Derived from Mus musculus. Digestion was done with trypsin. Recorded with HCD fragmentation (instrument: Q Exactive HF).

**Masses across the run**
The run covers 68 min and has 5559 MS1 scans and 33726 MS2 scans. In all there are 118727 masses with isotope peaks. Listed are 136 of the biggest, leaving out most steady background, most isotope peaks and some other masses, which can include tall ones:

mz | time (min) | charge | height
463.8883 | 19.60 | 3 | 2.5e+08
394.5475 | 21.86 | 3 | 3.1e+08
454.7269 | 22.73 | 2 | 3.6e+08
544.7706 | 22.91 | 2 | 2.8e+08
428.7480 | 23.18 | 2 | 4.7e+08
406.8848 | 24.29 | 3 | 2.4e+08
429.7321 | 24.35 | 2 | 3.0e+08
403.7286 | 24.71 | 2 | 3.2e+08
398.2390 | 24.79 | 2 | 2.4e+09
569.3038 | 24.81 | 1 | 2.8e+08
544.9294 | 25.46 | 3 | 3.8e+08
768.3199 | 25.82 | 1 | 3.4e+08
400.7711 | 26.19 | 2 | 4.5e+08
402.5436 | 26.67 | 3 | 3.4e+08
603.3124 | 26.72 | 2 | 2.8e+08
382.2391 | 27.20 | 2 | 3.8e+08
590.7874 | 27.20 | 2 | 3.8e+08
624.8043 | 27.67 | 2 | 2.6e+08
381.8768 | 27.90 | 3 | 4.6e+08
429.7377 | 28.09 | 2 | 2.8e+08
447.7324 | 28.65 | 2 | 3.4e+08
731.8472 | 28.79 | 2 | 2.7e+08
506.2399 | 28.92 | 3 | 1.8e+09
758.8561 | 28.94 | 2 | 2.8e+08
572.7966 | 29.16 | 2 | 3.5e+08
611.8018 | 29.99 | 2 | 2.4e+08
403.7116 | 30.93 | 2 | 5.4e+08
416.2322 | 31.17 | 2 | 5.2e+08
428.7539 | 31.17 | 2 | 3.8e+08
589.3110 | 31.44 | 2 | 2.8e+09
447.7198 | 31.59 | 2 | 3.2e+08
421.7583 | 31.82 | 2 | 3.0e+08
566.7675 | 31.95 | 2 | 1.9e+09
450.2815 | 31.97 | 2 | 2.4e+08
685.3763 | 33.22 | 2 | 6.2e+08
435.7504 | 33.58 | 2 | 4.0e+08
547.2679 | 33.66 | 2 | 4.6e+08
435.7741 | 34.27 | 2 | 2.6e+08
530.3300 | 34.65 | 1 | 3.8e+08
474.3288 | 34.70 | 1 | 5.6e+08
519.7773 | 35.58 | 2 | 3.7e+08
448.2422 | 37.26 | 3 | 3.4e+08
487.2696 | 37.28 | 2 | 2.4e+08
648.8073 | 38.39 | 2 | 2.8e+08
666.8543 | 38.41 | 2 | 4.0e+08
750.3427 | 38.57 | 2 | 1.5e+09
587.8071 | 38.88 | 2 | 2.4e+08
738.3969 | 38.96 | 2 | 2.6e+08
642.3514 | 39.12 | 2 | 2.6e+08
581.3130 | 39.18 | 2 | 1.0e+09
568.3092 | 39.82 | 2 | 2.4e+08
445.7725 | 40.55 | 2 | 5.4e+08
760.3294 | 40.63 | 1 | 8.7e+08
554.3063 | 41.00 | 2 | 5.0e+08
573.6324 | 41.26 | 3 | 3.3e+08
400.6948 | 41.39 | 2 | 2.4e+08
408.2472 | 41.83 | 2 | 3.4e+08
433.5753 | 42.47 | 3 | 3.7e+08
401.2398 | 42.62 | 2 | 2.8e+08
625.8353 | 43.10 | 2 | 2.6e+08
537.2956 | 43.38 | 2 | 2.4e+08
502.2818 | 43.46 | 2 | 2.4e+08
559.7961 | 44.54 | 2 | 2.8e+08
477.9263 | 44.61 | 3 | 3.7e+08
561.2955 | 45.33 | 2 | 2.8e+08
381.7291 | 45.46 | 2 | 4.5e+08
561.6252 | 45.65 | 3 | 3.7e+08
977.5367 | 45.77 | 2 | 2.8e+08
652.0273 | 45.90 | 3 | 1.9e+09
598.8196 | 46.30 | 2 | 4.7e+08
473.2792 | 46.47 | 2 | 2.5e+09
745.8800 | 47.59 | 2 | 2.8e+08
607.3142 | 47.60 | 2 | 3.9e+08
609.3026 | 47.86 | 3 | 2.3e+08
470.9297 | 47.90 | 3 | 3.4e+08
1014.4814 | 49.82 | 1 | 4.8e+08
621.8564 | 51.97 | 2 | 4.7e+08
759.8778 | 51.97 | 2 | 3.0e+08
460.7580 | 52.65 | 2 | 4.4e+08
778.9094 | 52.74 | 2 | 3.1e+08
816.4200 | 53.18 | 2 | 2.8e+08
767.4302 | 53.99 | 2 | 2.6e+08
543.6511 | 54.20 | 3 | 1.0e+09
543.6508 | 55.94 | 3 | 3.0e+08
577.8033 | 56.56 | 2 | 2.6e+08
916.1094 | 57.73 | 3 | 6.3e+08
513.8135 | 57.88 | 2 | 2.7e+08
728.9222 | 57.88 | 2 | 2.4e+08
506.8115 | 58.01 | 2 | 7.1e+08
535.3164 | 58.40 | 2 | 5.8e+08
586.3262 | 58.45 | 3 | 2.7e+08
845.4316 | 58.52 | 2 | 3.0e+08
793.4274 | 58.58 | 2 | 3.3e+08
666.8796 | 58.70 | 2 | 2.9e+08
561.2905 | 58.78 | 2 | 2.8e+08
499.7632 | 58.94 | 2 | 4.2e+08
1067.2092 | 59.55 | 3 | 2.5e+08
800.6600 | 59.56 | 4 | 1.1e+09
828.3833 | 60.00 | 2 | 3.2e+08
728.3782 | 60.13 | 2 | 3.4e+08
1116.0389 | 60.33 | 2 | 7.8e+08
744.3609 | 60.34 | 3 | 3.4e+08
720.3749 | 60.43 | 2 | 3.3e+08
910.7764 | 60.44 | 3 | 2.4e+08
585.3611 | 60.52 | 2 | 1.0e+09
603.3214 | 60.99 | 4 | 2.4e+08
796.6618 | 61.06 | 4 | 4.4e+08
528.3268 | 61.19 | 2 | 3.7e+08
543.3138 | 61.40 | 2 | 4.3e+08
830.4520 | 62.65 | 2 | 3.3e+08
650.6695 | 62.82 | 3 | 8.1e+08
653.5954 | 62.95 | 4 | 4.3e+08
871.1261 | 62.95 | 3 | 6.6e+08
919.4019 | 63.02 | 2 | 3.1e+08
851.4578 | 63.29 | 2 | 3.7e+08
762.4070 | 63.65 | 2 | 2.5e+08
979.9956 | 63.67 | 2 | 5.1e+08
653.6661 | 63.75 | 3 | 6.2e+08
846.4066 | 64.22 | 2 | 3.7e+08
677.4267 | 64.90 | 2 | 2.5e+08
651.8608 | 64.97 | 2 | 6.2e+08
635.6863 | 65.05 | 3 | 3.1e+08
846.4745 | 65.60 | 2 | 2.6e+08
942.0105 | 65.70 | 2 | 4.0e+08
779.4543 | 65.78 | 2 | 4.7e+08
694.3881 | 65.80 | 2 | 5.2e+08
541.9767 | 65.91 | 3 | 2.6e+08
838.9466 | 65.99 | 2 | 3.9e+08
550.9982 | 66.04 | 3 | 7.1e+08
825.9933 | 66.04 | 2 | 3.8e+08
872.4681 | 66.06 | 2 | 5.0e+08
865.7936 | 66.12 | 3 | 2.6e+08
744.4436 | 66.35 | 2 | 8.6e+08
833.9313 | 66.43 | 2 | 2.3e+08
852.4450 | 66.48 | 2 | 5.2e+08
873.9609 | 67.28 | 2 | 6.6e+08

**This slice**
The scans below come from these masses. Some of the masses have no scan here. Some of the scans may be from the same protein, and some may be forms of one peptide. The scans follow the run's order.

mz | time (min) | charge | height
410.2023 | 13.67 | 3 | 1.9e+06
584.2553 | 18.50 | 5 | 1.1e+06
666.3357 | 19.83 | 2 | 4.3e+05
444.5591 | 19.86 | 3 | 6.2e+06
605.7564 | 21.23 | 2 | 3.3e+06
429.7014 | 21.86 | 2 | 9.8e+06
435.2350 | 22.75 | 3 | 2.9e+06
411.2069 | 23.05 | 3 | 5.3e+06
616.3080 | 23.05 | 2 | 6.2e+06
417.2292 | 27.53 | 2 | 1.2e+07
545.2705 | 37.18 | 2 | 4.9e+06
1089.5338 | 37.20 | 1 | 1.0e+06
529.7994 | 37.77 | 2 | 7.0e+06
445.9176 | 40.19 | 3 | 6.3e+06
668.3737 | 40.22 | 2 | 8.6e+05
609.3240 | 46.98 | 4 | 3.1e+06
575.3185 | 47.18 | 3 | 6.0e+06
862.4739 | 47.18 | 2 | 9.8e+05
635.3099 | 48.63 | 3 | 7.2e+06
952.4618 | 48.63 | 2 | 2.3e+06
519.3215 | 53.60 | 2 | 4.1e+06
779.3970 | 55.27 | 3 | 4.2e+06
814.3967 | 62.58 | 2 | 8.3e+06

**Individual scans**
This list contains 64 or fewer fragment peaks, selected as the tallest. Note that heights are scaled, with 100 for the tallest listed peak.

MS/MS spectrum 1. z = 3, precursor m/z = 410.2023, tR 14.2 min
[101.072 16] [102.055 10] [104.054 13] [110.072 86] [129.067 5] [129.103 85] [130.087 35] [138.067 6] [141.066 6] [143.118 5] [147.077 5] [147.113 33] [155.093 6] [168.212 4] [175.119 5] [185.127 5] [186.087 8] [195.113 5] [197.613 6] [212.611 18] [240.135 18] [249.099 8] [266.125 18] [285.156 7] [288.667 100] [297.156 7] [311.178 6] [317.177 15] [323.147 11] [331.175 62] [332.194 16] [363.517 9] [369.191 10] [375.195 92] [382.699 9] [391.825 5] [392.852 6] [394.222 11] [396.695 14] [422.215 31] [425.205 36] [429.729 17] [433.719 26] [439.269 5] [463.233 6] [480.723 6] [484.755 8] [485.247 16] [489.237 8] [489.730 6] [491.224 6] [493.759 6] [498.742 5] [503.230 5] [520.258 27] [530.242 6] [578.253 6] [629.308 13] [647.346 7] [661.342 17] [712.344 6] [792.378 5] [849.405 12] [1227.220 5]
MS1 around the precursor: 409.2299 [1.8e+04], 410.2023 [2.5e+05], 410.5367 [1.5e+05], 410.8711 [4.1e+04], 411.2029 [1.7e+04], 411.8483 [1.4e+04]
Annotated peaks: none
Suggested sequence: unknown

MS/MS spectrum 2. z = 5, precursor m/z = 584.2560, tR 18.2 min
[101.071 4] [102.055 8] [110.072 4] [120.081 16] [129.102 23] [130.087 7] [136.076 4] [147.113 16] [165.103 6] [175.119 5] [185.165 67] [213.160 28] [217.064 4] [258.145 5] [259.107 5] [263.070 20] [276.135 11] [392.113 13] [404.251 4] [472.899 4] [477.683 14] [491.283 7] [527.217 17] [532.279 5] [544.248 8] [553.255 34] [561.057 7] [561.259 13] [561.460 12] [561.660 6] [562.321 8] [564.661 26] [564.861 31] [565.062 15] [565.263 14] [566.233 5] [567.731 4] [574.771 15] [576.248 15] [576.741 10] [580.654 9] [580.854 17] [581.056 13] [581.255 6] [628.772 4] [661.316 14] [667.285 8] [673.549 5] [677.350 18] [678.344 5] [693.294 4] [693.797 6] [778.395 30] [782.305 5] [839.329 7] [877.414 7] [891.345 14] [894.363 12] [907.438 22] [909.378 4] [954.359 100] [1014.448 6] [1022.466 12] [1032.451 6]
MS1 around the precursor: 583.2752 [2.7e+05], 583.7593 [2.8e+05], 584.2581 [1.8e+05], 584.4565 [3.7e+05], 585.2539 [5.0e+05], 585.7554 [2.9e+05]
Annotated peaks: none
Suggested sequence: unassigned
Several fragments fit a peptide of similar m/z: M[Oxidation]DETDASSAVK [z=2] - y1 147.11, b2 263.07, b3 392.11, y4 404.25, y5 491.28, y6 562.32, y7 677.35, y8 778.40, y9 907.44, y10 1022.47

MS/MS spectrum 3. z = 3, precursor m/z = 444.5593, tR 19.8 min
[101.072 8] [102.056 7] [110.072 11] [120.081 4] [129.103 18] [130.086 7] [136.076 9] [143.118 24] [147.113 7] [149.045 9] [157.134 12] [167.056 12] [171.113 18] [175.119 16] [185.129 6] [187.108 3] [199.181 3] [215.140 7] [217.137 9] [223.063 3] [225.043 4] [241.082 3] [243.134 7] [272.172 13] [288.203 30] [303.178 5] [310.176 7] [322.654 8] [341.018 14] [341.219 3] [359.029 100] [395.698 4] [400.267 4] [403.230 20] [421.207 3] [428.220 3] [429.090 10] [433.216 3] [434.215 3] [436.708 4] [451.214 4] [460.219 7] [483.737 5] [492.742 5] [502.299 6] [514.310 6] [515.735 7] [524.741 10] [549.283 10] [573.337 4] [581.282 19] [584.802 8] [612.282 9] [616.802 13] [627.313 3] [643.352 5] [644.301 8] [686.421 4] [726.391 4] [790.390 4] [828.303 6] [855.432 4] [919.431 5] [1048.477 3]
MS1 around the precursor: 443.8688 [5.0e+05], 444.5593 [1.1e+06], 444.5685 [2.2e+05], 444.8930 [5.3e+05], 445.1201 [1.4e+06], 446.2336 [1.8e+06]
Annotated peaks:
102.06: immonium E
143.12: a2
171.11: b2
175.12: y1
272.17: y2
395.70: y6^2
400.27: y3
428.22: y7-CH4SO^2
451.21: y7-H2O^2
460.22: y7^2
492.74: y8-CH4SO^2
514.31: y4
515.74: y8-H2O^2
524.74: y8^2
549.28: y9-CH4SO^2
581.28: y9^2
584.80: y10-CH4SO^2
616.80: y10^2
643.35: y5
726.39: y6-CH4SO
790.39: y6
855.43: y7-CH4SO
919.43: y7
1048.48: y8
Suggested sequence: VALEEM[Oxidation]ENKPR
Match confidence: 99%
Not ruled out: none

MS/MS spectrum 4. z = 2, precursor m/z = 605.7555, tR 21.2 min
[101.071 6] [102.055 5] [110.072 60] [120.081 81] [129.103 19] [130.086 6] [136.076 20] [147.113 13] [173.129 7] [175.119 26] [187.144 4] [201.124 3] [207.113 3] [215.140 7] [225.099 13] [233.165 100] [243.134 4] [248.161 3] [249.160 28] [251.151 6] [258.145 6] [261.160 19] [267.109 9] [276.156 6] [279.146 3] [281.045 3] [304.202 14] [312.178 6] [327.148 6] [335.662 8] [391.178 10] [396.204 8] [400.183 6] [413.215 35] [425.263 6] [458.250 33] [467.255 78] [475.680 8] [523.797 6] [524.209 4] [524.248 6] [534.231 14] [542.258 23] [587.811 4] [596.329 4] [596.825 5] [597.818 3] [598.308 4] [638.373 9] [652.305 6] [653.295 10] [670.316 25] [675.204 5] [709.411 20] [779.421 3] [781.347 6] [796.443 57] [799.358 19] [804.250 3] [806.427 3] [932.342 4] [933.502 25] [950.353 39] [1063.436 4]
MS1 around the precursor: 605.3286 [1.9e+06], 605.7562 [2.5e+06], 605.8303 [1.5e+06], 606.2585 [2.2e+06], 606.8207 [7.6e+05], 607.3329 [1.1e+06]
Annotated peaks:
101.07: immonium Q
102.06: immonium E
110.07: immonium H
120.08: immonium F
129.10: y1-H2O
130.09: y1-NH3
147.11: y1
233.17: a2
258.15: y2-H2O
261.16: b2
267.11: EH internal
276.16: y2
281.05: C[Trioxidation]E internal
327.15: y5-NH3^2
335.66: y5^2
391.18: y6-H2O^2
400.18: y6^2
413.22: y3
475.68: y7^2
524.21: EQEH internal
524.25: y4-H2O
542.26: y4
652.31: y5-H2O
653.30: y5-NH3
670.32: y5
781.35: y6-H2O
799.36: y6
932.34: y7-H2O
950.35: y7
1063.44: y8
Suggested sequence: FIC[Trioxidation]EQEHEK
Match confidence: 90%
Not ruled out: none

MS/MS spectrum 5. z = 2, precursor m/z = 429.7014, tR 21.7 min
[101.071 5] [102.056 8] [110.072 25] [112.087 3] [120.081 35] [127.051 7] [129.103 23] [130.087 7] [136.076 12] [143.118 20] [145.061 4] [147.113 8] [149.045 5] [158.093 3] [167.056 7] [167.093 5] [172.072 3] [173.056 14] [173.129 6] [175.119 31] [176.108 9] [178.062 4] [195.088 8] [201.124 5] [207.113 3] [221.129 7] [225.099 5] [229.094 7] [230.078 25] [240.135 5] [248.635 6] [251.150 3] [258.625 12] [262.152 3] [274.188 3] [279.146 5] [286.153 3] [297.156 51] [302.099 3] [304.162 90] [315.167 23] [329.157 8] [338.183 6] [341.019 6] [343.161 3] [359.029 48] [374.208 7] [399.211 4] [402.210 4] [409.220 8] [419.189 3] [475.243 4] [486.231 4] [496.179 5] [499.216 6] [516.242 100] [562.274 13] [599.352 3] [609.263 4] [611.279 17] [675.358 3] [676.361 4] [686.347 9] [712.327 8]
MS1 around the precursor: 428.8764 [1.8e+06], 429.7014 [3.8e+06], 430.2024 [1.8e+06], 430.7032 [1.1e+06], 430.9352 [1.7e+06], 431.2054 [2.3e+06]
Annotated peaks:
102.06: immonium E
112.09: immonium R-NH3
145.06: a2
158.09: y1-NH3
173.06: b2
175.12: y1
230.08: b3
258.63: y4^2
286.15: y2-H2O
304.16: y2
315.17: y5^2
343.16: b4
419.19: y3
499.22: y4-NH3
516.24: y4
686.35: y6
Suggested sequence: GDGIPDER
Match confidence: 99%
Not ruled out: none
Likely co-fragmented peptide: GHDGELISHYR [z=3] - b2 195.09, y2 338.18, y3 475.24, b5 496.18, y4 562.27, b6 609.26, y5 675.36

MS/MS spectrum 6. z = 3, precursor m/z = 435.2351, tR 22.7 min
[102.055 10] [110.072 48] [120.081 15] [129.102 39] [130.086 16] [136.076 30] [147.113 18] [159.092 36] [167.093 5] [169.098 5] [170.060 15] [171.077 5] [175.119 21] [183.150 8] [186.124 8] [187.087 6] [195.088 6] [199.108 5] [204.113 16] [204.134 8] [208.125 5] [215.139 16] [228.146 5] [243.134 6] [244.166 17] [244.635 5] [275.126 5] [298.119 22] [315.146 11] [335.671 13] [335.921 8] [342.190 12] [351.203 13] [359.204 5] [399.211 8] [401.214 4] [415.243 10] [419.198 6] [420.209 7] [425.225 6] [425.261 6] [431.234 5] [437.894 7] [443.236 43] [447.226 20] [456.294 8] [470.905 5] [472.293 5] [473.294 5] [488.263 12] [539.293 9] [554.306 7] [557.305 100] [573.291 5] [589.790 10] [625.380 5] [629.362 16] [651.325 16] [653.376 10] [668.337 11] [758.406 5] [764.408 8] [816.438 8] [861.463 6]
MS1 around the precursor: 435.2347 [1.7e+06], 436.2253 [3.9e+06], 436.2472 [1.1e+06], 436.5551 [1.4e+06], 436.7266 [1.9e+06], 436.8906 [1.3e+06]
Annotated peaks:
110.07: immonium H
120.08: immonium F
129.10: y1-H2O
130.09: y1-NH3
136.08: immonium Y
147.11: y1
228.15: b2
244.64: y4^2
342.19: b3
351.20: y3
415.24: a4
425.23: b4-H2O
431.23: y7^2
443.24: b4
488.26: y4
625.38: a6
651.33: y5
653.38: b6
764.41: y6
816.44: b7
861.46: y7
Suggested sequence: RANTPLYHGFK
Match confidence: 98%
Not ruled out: none

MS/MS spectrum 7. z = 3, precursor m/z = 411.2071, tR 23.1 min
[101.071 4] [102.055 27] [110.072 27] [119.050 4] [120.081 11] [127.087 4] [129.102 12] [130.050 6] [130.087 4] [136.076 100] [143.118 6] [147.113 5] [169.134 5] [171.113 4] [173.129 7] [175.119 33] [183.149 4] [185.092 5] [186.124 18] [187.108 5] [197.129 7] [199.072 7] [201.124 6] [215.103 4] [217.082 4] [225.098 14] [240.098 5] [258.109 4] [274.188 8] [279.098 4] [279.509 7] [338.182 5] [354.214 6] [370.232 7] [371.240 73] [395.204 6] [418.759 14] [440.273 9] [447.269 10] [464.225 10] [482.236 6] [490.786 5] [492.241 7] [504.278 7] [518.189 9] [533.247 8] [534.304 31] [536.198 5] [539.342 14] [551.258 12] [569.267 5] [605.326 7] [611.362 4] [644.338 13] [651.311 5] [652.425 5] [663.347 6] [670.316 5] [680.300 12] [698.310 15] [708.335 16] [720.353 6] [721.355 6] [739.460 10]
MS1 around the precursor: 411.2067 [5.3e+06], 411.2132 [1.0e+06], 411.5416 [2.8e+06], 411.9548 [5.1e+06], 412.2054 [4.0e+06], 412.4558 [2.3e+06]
Annotated peaks:
102.06: immonium E
110.07: immonium H
136.08: immonium Y
143.12: LG-CO internal
169.13: PV-CO internal
171.11: LG internal
173.13: SL-CO internal
175.12: y1
186.12: y3^2
197.13: PV internal
199.07: SE-H2O internal
201.12: SL internal
217.08: SE internal
225.10: b2
274.19: y2
338.18: b3
354.21: y3-NH3
371.24: y3
395.20: b4
464.23: b5-H2O
482.24: b5
534.30: y4
551.26: b6-H2O
569.27: b6
663.35: y5
670.32: a7
680.30: b7-H2O
698.31: b7
Suggested sequence: HSLGSSEYPVR
Match confidence: 99%
Not ruled out: none
Likely co-fragmented peptide: QEYDESGPSIVHRK [z=4] - y1 147.11, b2 258.11, y3 440.27, b4 536.20, y4 539.34, y5 652.43, y6 739.46

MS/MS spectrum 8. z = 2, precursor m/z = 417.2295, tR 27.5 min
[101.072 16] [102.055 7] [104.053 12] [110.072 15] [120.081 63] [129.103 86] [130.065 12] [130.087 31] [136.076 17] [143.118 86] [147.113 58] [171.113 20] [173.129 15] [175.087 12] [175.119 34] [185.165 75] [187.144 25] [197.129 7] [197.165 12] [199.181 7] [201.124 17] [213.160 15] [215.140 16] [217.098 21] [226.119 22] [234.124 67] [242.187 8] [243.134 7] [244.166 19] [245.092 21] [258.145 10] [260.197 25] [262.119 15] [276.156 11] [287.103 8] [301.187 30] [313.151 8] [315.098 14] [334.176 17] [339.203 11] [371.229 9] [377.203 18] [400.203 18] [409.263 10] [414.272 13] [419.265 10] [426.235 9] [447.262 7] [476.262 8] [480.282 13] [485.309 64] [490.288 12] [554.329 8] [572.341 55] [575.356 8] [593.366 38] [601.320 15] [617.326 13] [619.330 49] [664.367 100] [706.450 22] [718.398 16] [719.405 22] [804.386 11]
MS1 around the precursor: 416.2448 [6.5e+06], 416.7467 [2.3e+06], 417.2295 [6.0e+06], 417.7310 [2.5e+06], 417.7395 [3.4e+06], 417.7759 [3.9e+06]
Annotated peaks:
101.07: immonium Q
120.08: immonium F
129.10: y1-H2O
130.09: y1-NH3
147.11: y1
234.12: a2
242.19: y2-H2O
245.09: b2-NH3
260.20: y2
262.12: b2
313.15: SPQ internal
339.20: PQI internal
371.23: y3-NH3
426.24: SPQI internal
485.31: y4
554.33: y5-H2O
572.34: y5
719.41: y6
Suggested sequence: NFSPQIK
Match confidence: 99%
Not ruled out: none
Likely co-fragmented peptide: AVSYLGPK [z=2] - b2 171.11, y2 244.17, b3 258.15, y3 301.19, y4 414.27, y6 664.37

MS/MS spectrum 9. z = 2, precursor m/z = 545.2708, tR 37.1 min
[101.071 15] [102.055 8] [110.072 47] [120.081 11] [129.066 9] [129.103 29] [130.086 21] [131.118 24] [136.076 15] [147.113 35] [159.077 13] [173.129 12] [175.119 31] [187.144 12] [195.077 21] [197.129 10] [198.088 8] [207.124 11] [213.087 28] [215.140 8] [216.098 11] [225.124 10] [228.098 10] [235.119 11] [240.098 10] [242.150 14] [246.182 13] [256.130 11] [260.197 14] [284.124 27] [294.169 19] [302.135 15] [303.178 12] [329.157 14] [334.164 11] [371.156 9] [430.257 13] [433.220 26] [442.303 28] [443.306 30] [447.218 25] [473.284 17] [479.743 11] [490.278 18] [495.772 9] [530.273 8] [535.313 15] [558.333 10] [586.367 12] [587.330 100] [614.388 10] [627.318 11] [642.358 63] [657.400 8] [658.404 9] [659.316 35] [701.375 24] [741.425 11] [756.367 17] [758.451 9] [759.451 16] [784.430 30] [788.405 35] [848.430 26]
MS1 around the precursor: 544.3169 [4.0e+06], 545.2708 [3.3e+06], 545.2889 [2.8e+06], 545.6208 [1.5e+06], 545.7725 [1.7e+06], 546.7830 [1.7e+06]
Annotated peaks:
120.08: immonium F
175.12: y1
213.09: b2-H2O
284.12: b3-H2O
294.17: y5^2
302.14: b3
371.16: b4-H2O
490.28: y4
587.33: y5
701.38: y6
788.41: y7
Suggested sequence: [Acetyl]-TSASNPPAFR
Match confidence: 99%
Not ruled out: none
Likely co-fragmented peptide: RFPEEPHVPLEQR [z=3] - y2 303.18, b4 530.27, y5 642.36, b5 659.32, y6 741.43, b6 756.37

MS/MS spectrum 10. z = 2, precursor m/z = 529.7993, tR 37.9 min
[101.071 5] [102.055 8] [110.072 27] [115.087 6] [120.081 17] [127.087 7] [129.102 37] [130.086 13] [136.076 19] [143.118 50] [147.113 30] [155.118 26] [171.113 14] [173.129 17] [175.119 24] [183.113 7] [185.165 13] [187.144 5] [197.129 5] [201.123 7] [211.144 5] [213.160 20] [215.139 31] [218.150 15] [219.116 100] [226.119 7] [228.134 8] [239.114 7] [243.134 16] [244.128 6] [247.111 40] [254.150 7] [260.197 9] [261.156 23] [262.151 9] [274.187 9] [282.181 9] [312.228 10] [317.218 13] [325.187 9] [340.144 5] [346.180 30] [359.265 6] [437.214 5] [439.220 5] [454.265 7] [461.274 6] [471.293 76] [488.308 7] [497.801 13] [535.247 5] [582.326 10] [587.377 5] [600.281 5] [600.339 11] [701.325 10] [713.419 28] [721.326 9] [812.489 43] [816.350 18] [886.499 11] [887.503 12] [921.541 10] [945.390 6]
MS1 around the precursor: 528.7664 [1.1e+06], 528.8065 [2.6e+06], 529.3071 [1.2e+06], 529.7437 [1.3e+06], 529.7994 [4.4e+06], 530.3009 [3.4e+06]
Annotated peaks:
102.06: immonium E
129.10: y1-H2O
130.09: y1-NH3
147.11: y1
183.11: b2-CH4SO
185.17: VL-CO internal
211.14: PL internal
213.16: VL internal
215.14: LE-CO internal
219.12: a2
228.13: LN internal
243.13: LE internal
244.13: y2-NH3
247.11: b2
261.16: y2
282.18: b3-CH4SO
312.23: VVL internal
325.19: PLN internal
346.18: b3
454.27: y4-NH3
471.29: y4
497.80: p-CH4SO^2
582.33: y5-H2O
600.34: y5
713.42: y6
812.49: y7
Suggested sequence: M[Oxidation]VVLEPLNK
Match confidence: 99%
Not ruled out: none

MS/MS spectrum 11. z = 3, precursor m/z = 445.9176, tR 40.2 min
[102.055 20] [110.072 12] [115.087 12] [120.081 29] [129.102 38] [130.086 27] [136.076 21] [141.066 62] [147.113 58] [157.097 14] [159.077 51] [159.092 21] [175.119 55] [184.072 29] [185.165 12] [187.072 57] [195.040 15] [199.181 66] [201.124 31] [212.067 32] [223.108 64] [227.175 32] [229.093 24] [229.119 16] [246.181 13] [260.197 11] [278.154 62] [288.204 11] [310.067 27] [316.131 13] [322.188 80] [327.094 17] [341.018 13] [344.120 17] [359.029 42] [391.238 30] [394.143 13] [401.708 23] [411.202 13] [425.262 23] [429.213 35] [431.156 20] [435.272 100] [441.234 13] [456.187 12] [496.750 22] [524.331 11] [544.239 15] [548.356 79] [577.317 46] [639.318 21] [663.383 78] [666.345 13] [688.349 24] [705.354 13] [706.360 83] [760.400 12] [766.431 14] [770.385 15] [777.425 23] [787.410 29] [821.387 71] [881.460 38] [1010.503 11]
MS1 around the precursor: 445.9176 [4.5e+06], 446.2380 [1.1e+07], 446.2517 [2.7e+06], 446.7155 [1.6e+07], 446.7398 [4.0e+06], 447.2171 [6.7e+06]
Annotated peaks:
102.06: immonium E
110.07: immonium H
175.12: y1
199.18: a2
227.18: b2
288.20: y2
425.26: y3
441.23: y8^2
496.75: y9-H2O^2
524.33: y4
766.43: y7
881.46: y8
1010.50: y9
Suggested sequence: LLVEN[Deamidated]GANVHIR
Match confidence: 95%
Not ruled out: none

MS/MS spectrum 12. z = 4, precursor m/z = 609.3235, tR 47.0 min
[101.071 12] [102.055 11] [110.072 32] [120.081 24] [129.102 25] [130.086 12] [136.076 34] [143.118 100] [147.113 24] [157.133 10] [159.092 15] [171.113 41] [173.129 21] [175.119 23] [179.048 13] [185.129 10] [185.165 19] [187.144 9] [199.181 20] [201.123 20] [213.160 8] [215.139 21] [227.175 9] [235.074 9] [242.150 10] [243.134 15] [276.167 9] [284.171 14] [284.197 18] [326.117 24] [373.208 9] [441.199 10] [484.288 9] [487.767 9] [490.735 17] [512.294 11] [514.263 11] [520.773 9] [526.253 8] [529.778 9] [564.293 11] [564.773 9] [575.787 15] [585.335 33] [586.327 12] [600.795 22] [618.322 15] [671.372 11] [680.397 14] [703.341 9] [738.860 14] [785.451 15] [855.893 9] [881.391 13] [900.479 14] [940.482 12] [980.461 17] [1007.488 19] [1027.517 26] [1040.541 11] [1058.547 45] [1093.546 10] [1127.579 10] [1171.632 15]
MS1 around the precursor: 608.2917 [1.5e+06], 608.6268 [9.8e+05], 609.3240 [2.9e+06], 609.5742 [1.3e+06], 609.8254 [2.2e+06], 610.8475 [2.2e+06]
Annotated peaks:
101.07: immonium Q
110.07: immonium H
129.10: y1-H2O
130.09: y1-NH3
143.12: a2
147.11: y1
157.13: LA-CO internal
171.11: b2
173.13: SI-CO internal
185.13: LA internal
185.17: VL-CO internal
187.14: IT-CO internal
199.18: LI-CO internal
201.12: SI internal
213.16: VL internal
215.14: IT internal
227.18: LI internal
242.15: b3
284.17: y2
284.20: LIG internal
484.29: y4
520.77: y10-H2O^2
526.25: b10^2
529.78: y10^2
575.79: b11^2
585.34: y5
785.45: y7
900.48: y8
1040.54: y10-H2O
1058.55: y10
1171.63: y11
Suggested sequence: GLAM[Oxidation]QHPATQVLIGTDSITSLHK
Match confidence: 99%
Not ruled out: none

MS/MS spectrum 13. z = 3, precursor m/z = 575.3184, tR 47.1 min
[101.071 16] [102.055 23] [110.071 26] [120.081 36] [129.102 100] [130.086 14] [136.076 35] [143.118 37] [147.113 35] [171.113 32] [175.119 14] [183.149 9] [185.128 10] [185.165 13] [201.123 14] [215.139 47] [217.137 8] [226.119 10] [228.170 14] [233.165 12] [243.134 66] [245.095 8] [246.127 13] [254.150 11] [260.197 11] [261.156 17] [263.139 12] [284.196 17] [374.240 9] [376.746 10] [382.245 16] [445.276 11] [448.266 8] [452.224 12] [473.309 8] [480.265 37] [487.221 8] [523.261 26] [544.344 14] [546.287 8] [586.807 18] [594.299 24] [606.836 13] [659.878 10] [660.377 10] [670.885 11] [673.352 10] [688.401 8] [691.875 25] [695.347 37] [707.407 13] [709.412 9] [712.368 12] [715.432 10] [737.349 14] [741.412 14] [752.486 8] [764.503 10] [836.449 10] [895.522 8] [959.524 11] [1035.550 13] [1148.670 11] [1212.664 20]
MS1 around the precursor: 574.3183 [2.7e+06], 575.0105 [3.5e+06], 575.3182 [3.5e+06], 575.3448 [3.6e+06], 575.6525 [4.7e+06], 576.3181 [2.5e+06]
Annotated peaks:
101.07: immonium Q
102.06: immonium E
110.07: immonium H
129.10: y1-H2O
130.09: y1-NH3
147.11: y1
215.14: a2
243.13: b2
260.20: y2
586.81: y10^2
659.88: y12-CH4SO^2
660.38: y12-CH4SO^2 isotope
688.40: y6
691.88: y12^2
709.41: y13-CH4SO^2
741.41: y13^2
1035.55: y9
Suggested sequence: IEVPLHSLM[Oxidation]AQTQLK
Match confidence: 99%
Not ruled out: none
Likely co-fragmented peptide: VAIVKPGVPM[Oxidation]EIVLNK [z=3] - b2 171.11, y2 261.16, b3 284.20, y3 374.24, y4 473.31, y6 715.43, b8 764.50, y8 959.52, y11 1212.66

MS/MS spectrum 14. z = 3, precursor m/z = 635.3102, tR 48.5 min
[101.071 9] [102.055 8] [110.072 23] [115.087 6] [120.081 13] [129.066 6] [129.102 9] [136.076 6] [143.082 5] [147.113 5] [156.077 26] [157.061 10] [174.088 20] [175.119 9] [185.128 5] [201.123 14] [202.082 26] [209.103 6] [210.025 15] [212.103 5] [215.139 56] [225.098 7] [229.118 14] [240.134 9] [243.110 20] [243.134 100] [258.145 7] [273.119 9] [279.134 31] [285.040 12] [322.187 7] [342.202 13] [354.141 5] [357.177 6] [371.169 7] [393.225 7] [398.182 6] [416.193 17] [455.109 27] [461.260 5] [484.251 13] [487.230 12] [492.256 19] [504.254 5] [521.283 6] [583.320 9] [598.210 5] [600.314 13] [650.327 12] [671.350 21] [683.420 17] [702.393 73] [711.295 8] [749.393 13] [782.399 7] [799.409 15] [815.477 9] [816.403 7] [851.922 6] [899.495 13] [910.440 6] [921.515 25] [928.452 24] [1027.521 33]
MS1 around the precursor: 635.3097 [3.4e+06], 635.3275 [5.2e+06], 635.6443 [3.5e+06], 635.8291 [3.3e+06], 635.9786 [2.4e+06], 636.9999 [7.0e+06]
Annotated peaks:
101.07: immonium Q
102.06: immonium E
110.07: immonium H
156.08: y1
174.09: a2
202.08: b2
225.10: y2-H2O
243.11: y2
273.12: b3
354.14: y3-NH3
371.17: y3
461.26: y8^2
484.25: y4
583.32: y5
816.40: y14^2
851.92: y15^2
921.52: y8
Suggested sequence: NSASEEDHLPLQVLQSH
Match confidence: 99%
Not ruled out: none

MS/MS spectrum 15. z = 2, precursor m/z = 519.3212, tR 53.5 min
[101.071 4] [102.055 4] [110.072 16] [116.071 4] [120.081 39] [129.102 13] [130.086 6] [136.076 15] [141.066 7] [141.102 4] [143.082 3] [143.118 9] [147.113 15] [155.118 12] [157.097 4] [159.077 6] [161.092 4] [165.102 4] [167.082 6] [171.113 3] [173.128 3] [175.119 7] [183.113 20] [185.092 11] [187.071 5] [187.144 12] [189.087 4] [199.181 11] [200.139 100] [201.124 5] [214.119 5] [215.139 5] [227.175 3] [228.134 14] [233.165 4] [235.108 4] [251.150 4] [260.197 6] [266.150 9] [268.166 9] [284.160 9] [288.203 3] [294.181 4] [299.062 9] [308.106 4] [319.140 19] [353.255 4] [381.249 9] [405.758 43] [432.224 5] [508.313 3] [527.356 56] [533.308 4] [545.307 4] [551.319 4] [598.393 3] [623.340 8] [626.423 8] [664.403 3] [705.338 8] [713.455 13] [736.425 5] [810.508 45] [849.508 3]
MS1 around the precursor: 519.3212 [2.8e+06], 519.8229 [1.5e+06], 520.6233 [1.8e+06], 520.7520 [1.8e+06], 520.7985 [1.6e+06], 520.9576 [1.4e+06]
Annotated peaks:
129.10: y1-H2O
130.09: y1-NH3
143.12: GL-CO internal
147.11: y1
157.10: PS-CO internal
167.08: PS-H2O internal
171.11: GL internal
185.09: PS internal
199.18: LL-CO internal
200.14: a2
227.18: LL internal
228.13: b2
260.20: y2
266.15: PSV-H2O internal
268.17: PGL internal
284.16: PSV internal
381.25: PGLL internal
405.76: y8^2
527.36: y5
551.32: PSVPGL internal
626.42: y6
713.46: y7
810.51: y8
Suggested sequence: NLPSVPGLLK
Match confidence: 99%
Not ruled out: none

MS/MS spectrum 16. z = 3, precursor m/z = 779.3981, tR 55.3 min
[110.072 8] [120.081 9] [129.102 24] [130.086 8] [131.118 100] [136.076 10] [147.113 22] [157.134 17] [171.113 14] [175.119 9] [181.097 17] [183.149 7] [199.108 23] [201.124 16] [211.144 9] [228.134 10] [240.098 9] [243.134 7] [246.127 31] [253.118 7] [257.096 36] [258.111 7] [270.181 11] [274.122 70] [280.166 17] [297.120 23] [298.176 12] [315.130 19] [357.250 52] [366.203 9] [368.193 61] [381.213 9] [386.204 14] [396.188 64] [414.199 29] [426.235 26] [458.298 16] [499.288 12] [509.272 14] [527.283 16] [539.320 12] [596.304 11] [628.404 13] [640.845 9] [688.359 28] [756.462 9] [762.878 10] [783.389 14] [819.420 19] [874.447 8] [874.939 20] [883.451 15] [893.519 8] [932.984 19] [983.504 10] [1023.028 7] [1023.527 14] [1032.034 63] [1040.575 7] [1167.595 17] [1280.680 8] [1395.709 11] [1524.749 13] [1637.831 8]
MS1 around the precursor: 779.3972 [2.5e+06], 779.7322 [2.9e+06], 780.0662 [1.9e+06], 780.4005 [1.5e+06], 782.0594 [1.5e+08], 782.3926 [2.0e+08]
Annotated peaks:
110.07: immonium H
129.10: y1-H2O
130.09: y1-NH3
147.11: y1
246.13: a2
274.12: b2
280.17: PTV-H2O internal
298.18: PTV internal
357.25: y3
426.24: PTVQ internal
458.30: y4
539.32: PTVQL internal
628.40: y6
640.85: y11^2
688.36: y18^3
756.46: y7
762.88: y13^2
819.42: y14^2
874.45: y15-H2O^2
874.94: y15-NH3^2
883.45: y15^2
893.52: y8
932.98: y16^2
983.50: y17^2
1023.03: y18-H2O^2
1023.53: y18-NH3^2
1032.03: y18^2
1167.60: y10
1280.68: y11
1395.71: y12
1524.75: y13
1637.83: y14
Suggested sequence: LC[Carbamidomethyl]PTVQLEDIC[Carbamidomethyl]NHQGLTPLK
Match confidence: 99%
Not ruled out: none

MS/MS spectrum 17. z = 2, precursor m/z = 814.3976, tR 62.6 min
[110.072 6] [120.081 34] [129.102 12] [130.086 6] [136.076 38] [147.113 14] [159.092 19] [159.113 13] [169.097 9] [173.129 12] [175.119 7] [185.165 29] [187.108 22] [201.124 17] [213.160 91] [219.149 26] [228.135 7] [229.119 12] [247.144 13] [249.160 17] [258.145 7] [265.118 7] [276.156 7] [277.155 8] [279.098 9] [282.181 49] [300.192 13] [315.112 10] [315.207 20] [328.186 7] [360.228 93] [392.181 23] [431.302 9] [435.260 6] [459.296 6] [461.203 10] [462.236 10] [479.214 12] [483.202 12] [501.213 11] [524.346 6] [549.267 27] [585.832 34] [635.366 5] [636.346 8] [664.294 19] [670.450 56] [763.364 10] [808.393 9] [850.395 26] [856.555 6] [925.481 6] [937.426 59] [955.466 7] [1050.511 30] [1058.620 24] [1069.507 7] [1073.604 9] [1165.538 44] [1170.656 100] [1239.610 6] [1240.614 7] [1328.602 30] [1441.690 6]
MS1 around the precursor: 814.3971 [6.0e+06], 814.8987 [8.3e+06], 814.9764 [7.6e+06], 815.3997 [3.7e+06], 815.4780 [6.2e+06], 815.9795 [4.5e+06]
Annotated peaks:
129.10: y1-H2O
130.09: y1-NH3
136.08: immonium Y
147.11: y1
159.09: immonium W
159.11: a2
169.10: b2-H2O
187.11: b2
258.15: y2-H2O
276.16: y2
282.18: b3-H2O
300.19: b3
392.18: LYD internal
462.24: y3
479.21: SLYD internal
549.27: y4
664.29: y5
763.36: y6
850.40: y7
937.43: y8
1050.51: y9
1165.54: y10
1328.60: y11
1441.69: y12
Suggested sequence: VSLYDLSSVDSWEK
Match confidence: 99%
Not ruled out: none

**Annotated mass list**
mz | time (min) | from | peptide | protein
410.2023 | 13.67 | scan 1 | unassigned | -
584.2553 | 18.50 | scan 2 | unassigned | -
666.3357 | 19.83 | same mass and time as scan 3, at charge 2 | VALEEM[Oxidation]ENKPR | Ubr4
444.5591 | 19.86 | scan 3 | VALEEM[Oxidation]ENKPR | Ubr4
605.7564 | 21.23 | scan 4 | FIC[Trioxidation]EQEHEK | Hsph1
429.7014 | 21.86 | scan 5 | GDGIPDER | Trpv2
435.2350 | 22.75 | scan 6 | RANTPLYHGFK | Ubr4
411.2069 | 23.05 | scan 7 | HSLGSSEYPVR | Galk1
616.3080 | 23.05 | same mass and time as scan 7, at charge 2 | HSLGSSEYPVR | Galk1
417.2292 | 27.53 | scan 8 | NFSPQIK | Trpv2
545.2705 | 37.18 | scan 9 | [Acetyl]-TSASNPPAFR | Trpv2
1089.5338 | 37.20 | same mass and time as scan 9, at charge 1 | [Acetyl]-TSASNPPAFR | Trpv2
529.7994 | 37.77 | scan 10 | M[Oxidation]VVLEPLNK | Trpv2
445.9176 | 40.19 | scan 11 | LLVEN[Deamidated]GANVHIR | Trpv2
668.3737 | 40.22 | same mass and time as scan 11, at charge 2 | LLVEN[Deamidated]GANVHIR | Trpv2
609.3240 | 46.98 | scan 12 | GLAM[Oxidation]QHPATQVLIGTDSITSLHK | Ubr4
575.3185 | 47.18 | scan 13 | IEVPLHSLM[Oxidation]AQTQLK | Hsph1
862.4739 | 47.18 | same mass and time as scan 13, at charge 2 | IEVPLHSLM[Oxidation]AQTQLK | Hsph1
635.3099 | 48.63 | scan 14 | NSASEEDHLPLQVLQSH | Trpv2
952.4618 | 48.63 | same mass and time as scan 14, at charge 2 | NSASEEDHLPLQVLQSH | Trpv2
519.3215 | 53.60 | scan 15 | NLPSVPGLLK | Maoa
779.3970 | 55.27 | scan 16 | LC[Carbamidomethyl]PTVQLEDIC[Carbamidomethyl]NHQGLTPLK | Trpv2
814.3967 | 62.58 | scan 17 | VSLYDLSSVDSWEK | Trpv2

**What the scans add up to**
- Scans 3, 6 and 12: 3 peptides of E3 ubiquitin-protein ligase UBR4 (Ubr4, A2AN08). These scans cover residues 902-912, 4725-4747 and 4859-4869 of its 5180 residues.
- Scans 4 and 13: 2 peptides of Heat shock protein 105 kDa (Hsph1, Q61699). These scans cover residues 317-331 and 657-665 of its 858 residues.
- Scans 5, 8, 9, 10, 11, 14, 16 and 17: 8 peptides of Transient receptor potential cation channel subfamily V member 2 (Trpv2, Q9WTR1). These scans cover residues 2-11, 45-51, 177-188, 276-295, 335-348, 367-375, 690-697 and 740-756 of its 756 residues.